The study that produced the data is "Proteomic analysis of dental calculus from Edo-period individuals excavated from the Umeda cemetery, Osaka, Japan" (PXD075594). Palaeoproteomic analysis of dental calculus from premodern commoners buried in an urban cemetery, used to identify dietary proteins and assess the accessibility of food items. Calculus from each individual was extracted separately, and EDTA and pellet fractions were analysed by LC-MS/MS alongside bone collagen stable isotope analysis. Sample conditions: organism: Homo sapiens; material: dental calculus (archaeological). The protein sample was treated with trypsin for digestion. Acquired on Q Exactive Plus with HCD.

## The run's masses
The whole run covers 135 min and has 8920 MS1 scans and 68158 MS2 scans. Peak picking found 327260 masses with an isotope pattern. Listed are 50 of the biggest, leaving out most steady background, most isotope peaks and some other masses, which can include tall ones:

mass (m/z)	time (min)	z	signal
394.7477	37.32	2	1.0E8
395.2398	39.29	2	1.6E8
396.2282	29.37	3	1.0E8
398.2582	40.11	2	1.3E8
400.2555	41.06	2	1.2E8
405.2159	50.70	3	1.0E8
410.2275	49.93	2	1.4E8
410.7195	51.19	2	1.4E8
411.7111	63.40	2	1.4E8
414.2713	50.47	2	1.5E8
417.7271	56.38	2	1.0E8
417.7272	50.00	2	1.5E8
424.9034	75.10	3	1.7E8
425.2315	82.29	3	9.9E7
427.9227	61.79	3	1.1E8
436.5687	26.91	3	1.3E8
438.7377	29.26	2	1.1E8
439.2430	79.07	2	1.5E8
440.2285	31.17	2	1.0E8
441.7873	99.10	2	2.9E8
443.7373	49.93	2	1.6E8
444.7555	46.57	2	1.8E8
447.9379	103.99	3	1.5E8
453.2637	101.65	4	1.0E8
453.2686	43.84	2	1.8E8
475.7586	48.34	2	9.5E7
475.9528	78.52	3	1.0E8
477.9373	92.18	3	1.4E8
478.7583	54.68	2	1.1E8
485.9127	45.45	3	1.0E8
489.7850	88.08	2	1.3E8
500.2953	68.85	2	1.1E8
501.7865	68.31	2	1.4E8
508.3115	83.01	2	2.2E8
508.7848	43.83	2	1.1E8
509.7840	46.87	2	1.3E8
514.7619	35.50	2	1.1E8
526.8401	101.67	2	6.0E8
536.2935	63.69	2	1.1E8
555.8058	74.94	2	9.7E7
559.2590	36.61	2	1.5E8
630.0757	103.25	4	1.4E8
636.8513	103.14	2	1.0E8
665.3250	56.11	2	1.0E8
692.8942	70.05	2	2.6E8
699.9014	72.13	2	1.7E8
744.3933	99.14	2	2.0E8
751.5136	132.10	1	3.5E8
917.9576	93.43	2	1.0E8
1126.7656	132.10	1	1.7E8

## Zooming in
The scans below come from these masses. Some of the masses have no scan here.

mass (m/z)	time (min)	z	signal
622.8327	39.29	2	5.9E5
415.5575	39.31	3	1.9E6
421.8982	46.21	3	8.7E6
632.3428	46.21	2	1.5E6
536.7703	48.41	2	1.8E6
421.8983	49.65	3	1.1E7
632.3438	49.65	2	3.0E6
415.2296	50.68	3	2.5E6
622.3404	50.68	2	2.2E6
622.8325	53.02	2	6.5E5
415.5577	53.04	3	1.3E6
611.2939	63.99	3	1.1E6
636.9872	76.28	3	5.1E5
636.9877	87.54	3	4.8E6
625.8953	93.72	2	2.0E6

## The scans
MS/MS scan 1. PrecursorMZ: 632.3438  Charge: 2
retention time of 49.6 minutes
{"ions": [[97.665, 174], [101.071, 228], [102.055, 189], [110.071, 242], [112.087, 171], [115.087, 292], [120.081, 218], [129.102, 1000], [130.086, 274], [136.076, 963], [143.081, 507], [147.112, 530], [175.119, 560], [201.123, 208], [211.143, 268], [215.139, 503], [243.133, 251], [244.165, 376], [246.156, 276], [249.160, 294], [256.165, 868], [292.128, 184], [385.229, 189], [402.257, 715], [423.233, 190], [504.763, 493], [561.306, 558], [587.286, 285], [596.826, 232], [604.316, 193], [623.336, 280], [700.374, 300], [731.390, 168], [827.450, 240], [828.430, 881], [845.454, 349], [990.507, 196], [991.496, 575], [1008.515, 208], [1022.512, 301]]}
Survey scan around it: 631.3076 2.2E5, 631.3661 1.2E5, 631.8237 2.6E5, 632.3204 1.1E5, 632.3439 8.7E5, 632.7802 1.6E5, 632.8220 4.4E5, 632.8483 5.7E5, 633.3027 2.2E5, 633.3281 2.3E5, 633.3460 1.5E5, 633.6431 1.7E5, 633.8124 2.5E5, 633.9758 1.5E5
Ion assignments:
136.076	Y immonium
828.430	y_8-NH3
256.165	b_3
402.257	y_3
991.496	y_9-NH3
175.119	y_1
561.306	y_10^2+
143.081	b_2
504.763	y_9^2+
845.454	y_8
700.374	y_6-NH3
115.087	a_2
587.286	y_5-NH3
623.336	prec-H2O^2+
246.156	y_2
827.450	y_8-H2O
596.826	y_11^2+
201.123	internal LS
1008.515	y_9
990.507	y_9-H2O
604.316	y_5
423.233	y_8^2+
385.229	y_3-NH3
292.128	internal YGA
112.087	R-NH3 immonium
Possible identities:
1) AALYGALSDRAR, high

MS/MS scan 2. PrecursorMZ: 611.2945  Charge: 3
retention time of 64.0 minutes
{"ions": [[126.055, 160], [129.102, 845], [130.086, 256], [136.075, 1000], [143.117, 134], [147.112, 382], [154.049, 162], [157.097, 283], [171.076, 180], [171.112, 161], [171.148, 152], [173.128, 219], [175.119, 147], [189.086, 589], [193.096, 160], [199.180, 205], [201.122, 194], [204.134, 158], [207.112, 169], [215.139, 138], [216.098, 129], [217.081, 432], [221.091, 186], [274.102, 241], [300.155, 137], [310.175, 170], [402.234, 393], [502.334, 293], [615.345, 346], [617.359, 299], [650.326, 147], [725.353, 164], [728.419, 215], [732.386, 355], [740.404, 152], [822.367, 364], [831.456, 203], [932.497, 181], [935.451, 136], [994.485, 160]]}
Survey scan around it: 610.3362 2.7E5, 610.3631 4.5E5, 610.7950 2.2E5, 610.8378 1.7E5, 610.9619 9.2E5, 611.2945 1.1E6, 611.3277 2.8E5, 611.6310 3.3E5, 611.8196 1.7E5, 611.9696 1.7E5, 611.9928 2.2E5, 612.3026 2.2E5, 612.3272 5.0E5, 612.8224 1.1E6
Ion assignments:
136.075	Y immonium
129.102	y_1-H2O
189.086	a_2
217.081	b_2
147.112	y_1
732.386	y_7
617.359	y_6
502.334	y_5
157.097	internal VG
130.086	y_1-NH3
274.102	b_3
173.128	internal TV-CO
831.456	y_8
201.122	internal TV
221.091	internal GY
932.497	y_9
193.096	internal GY-CO
204.134	y_2
300.155	internal IAD
Possible identities:
1) SEGYIADYTVDDAKVGK at M+1, high

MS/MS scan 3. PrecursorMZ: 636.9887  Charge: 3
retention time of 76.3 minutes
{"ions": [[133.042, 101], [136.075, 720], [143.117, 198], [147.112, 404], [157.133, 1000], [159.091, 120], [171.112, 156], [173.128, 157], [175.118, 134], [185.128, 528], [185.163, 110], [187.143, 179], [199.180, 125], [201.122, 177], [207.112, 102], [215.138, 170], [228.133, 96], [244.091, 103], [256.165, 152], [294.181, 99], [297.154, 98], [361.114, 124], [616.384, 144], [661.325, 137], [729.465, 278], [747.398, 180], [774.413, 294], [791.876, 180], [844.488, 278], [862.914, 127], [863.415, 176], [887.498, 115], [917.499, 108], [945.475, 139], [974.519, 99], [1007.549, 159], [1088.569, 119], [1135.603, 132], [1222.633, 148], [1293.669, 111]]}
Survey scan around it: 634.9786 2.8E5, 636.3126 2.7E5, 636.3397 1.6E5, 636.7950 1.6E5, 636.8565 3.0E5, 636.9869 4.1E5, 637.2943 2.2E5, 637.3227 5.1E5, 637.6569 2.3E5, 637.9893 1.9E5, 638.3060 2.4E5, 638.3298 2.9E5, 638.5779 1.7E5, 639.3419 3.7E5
Ion assignments:
157.133	a_2
136.075	Y immonium
185.128	b_2
147.112	y_1
844.488	y_7
729.465	y_6
791.876	y_14^2+
863.415	y_16^2+ isotope
1007.549	y_8
256.165	b_3
1222.633	y_11
616.384	y_5
1135.603	y_10
862.914	y_16^2+
361.114	internal AC(+57.02)E
1293.669	y_12
133.042	C(cam) immonium
Possible identities:
1) AIAAC(+57.02)EASGAYDLAERLK, high

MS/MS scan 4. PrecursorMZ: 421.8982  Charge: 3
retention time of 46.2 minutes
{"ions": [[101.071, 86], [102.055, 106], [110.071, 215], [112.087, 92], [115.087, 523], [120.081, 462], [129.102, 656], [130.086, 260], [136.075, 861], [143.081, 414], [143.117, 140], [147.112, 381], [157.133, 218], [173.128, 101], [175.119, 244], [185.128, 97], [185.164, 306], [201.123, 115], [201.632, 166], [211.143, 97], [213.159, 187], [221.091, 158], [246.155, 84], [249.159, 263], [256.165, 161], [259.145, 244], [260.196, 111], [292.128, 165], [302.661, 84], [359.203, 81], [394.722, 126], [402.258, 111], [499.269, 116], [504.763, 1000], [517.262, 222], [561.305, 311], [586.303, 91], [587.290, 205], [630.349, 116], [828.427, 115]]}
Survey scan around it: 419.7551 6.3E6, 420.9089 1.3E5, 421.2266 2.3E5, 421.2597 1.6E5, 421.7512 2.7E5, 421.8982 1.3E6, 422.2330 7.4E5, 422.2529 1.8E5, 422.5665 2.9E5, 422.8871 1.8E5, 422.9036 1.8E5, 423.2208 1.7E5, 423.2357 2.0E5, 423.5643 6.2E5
Same neutral mass as scan 1, at another charge, but 3 min earlier. The peaks in common include that scan's b_2, b_3, y_1, y_2, y_3, y_9^2+ and y_10^2+.
Ion assignments:
504.763	y_9^2+
136.075	Y immonium
115.087	a_2
143.081	b_2
561.305	y_10^2+
259.145	y_4^2+
175.119	y_1
157.133	internal AL-CO
587.290	y_5-NH3
201.632	y_3^2+
292.128	internal YGA
256.165	b_3
221.091	internal YG
394.722	y_7^2+
499.269	y_4-H2O
201.123	internal LS
828.427	y_8-NH3
402.258	y_3
173.128	internal LS-CO
185.128	internal AL
112.087	R-NH3 immonium
586.303	y_5-H2O
246.155	y_2
302.661	y_5^2+
359.203	y_6^2+
Possible identities:
1) AALYGALSDRAR, high

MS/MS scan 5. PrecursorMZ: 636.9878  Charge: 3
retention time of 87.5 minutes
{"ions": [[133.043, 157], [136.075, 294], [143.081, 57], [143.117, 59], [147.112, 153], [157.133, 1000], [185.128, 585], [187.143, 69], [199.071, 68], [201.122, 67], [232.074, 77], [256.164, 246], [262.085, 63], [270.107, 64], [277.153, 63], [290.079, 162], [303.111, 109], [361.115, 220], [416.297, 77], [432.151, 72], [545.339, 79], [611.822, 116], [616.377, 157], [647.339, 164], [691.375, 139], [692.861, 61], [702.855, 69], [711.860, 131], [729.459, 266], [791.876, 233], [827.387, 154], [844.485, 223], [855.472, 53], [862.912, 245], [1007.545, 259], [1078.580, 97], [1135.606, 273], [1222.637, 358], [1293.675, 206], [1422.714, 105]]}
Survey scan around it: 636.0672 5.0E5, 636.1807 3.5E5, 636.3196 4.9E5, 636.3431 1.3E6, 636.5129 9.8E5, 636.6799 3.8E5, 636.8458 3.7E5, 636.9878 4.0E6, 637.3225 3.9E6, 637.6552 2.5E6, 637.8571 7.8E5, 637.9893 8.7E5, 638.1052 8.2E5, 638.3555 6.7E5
Same precursor as scan 3, but 11 min later. Recurring here: scan 3's y_6, y_7, y_8, y_10, y_11, y_12, y_14^2+ and y_16^2+.
Ion assignments:
157.133	a_2
185.128	b_2
1222.637	y_11
136.075	Y immonium
1135.606	y_10
729.459	y_6
1007.545	y_8
256.164	b_3
862.912	y_16^2+
791.876	y_14^2+
844.485	y_7
361.115	internal AC(+57.02)E
1293.675	y_12
647.339	y_12^2+
290.079	internal C(+57.02)E
133.043	C(cam) immonium
616.377	y_5
827.387	y_15^2+
147.112	y_1
711.860	y_13^2+
611.822	y_11^2+
303.111	internal AAC(+57.02)
1422.714	y_13
1078.580	y_9
545.339	y_4
232.074	internal AC(+57.02)
416.297	y_3
432.151	internal AAC(+57.02)E
702.855	y_13-H2O^2+
262.085	internal C(+57.02)E-CO
143.081	internal AA
Possible identities:
1) AIAAC(+57.02)EASGAYDLAERLK, high

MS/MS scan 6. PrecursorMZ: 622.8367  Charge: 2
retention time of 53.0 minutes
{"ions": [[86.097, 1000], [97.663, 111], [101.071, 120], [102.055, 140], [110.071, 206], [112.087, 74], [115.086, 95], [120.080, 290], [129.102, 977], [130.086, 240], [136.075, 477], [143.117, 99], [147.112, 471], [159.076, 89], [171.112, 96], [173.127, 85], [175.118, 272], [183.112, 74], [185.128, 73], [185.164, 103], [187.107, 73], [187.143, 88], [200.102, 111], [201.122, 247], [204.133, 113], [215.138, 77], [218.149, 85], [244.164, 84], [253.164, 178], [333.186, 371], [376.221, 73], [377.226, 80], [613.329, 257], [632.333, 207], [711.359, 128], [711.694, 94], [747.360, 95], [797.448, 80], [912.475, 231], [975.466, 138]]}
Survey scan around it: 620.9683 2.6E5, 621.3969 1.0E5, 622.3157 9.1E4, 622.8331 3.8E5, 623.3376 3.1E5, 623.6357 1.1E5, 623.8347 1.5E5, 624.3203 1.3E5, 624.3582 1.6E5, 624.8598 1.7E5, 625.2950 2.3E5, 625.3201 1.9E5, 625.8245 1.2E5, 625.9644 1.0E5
Ion assignments:
86.097	L/I immonium
333.186	y_3
175.118	y_1
613.329	b_5
912.475	b_8
632.333	y_6
253.164	b_2-NH3
102.055	E immonium
975.466	y_9
747.360	y_7
797.448	b_7
112.087	R-NH3 immonium
Possible identities:
1) LRVEDAIN(+0.98)SAR, high

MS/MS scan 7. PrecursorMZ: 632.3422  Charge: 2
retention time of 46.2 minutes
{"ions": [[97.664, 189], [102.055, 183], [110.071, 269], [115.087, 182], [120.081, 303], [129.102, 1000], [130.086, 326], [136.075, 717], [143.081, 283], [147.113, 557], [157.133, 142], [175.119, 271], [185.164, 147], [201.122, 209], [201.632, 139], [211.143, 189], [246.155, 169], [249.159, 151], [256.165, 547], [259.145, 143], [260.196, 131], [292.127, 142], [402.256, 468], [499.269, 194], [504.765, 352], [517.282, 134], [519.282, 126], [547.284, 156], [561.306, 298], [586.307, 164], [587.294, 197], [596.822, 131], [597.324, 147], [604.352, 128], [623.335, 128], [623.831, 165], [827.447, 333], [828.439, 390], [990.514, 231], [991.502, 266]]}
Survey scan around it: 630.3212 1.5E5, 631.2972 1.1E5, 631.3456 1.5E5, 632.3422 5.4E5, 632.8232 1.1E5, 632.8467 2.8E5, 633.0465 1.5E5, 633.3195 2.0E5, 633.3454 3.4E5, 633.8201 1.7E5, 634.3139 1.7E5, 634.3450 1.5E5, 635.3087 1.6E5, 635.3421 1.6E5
The same neutral mass as scan 4, at another charge and at about the same time. Shared peaks include scan 4's b_2, b_3, y_1, y_2, y_3, y_9^2+ and y_10^2+.
Ion assignments:
136.075	Y immonium
256.165	b_3
402.256	y_3
504.765	y_9^2+
827.447	y_8-H2O
561.306	y_10^2+
143.081	b_2
175.119	y_1
990.514	y_9-H2O
201.122	internal LS
587.294	y_5-NH3
499.269	y_4-H2O
115.087	a_2
246.155	y_2
623.831	prec-NH3^2+
586.307	y_5-H2O
547.284	b_6
597.324	y_11^2+ isotope
292.127	internal YGA
517.282	y_4
596.822	y_11^2+
623.335	prec-H2O^2+
Possible identities:
1) AALYGALSDRAR, high

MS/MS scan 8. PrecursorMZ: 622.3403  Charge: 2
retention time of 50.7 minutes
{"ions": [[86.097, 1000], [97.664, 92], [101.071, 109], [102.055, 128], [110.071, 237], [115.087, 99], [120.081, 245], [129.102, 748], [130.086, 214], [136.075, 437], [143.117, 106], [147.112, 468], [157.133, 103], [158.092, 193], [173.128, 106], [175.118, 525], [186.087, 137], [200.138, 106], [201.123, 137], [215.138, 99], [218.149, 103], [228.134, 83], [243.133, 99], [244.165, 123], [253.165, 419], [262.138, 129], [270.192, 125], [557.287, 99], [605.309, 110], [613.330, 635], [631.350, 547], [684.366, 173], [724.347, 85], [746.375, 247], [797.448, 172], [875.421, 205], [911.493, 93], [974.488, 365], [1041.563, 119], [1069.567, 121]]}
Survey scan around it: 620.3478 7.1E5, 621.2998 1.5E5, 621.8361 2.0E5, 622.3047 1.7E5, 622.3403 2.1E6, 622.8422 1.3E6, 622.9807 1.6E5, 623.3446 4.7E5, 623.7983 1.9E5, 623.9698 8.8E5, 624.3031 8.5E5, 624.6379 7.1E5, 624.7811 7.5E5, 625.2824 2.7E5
Against scan 6, the neutral mass is about 0.99 Da lighter. The peaks in common include scan 6's b_5, b_7 and y_1. Moved by the same mass: scan 6's b_8 to 911.493, y_6 to 631.350, y_7 to 746.375, y_9 to 974.488.
Ion assignments:
86.097	L/I immonium
613.330	b_5
631.350	y_6
175.118	y_1
253.165	b_2-NH3
974.488	y_9
746.375	y_7
875.421	y_8
158.092	y_1-NH3
684.366	b_6
797.448	b_7
102.055	E immonium
270.192	b_2
1069.567	b_10
1041.563	a_10
200.138	internal IN-CO
557.287	y_10-NH3^2+
911.493	b_8
228.134	internal IN
Possible identities:
1) LRVEDAINSAR, high

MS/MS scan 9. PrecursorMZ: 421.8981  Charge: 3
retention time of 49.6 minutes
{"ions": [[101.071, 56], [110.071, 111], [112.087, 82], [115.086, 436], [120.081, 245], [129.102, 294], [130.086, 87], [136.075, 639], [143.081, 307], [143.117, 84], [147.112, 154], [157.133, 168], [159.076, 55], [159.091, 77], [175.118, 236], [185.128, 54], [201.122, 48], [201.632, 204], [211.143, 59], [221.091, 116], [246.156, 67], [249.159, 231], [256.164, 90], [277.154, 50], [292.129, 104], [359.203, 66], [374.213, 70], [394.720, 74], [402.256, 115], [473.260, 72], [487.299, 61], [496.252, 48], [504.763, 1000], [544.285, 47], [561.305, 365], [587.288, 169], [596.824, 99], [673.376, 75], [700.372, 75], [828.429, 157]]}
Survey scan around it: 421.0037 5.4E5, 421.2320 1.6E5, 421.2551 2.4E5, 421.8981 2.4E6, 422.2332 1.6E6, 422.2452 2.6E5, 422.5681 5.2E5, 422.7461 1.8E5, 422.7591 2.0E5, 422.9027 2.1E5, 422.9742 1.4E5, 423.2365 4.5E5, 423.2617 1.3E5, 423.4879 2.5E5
Same precursor as scan 4, but 3 min later. The peaks in common include scan 4's y_1, y_2, y_3, y_3^2+, y_6^2+, y_7^2+, y_9^2+ and y_10^2+.
Ion assignments:
504.763	y_9^2+
136.075	Y immonium
115.086	a_2
561.305	y_10^2+
143.081	b_2
175.118	y_1
249.159	internal LY-CO
201.632	y_3^2+
587.288	y_5-NH3
157.133	internal AL-CO
828.429	y_8-NH3
221.091	internal YG
402.256	y_3
292.129	internal YGA
596.824	y_11^2+
256.164	b_3
112.087	R-NH3 immonium
700.372	y_6-NH3
394.720	y_7^2+
246.156	y_2
359.203	y_6^2+
185.128	internal AL
277.154	internal LY
201.122	internal LS
496.252	y_9-NH3^2+
Possible identities:
1) AALYGALSDRAR, high

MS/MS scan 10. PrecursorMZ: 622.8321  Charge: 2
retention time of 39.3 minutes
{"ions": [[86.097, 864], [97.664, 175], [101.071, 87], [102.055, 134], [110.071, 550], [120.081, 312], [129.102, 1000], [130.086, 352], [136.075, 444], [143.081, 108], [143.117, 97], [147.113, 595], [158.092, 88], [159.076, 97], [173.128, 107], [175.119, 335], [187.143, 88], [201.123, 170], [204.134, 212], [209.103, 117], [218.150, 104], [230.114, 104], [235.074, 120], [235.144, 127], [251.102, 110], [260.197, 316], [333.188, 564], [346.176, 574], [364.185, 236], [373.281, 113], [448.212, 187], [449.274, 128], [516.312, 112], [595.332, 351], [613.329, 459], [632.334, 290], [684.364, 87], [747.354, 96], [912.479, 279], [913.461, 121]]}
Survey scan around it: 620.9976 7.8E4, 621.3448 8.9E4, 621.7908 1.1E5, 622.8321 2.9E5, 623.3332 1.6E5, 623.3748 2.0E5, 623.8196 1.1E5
Same precursor as scan 6, but 14 min earlier. Recurring here: that scan's b_5, b_8, y_1, y_3, y_6 and y_7.
Ion assignments:
86.097	L/I immonium
333.188	y_3
613.329	b_5
175.119	y_1
632.334	y_6
912.479	b_8
448.212	y_4
102.055	E immonium
747.354	y_7
158.092	y_1-NH3
684.364	b_6
Possible identities:
1) LRVEDAIN(+0.98)SAR, high

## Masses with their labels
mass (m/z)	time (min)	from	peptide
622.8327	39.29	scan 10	LRVEDAIN(+0.98)SAR
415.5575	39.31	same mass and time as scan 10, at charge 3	LRVEDAIN(+0.98)SAR
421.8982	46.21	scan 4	AALYGALSDRAR
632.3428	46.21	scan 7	AALYGALSDRAR
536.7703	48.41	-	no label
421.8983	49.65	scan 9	AALYGALSDRAR
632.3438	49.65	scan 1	AALYGALSDRAR
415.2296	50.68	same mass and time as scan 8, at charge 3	LRVEDAINSAR
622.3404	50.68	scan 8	LRVEDAINSAR
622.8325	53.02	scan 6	LRVEDAIN(+0.98)SAR
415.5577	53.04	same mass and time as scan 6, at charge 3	LRVEDAIN(+0.98)SAR
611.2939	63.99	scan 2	SEGYIADYTVDDAKVGK at M+1
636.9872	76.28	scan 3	AIAAC(+57.02)EASGAYDLAERLK
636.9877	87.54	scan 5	AIAAC(+57.02)EASGAYDLAERLK
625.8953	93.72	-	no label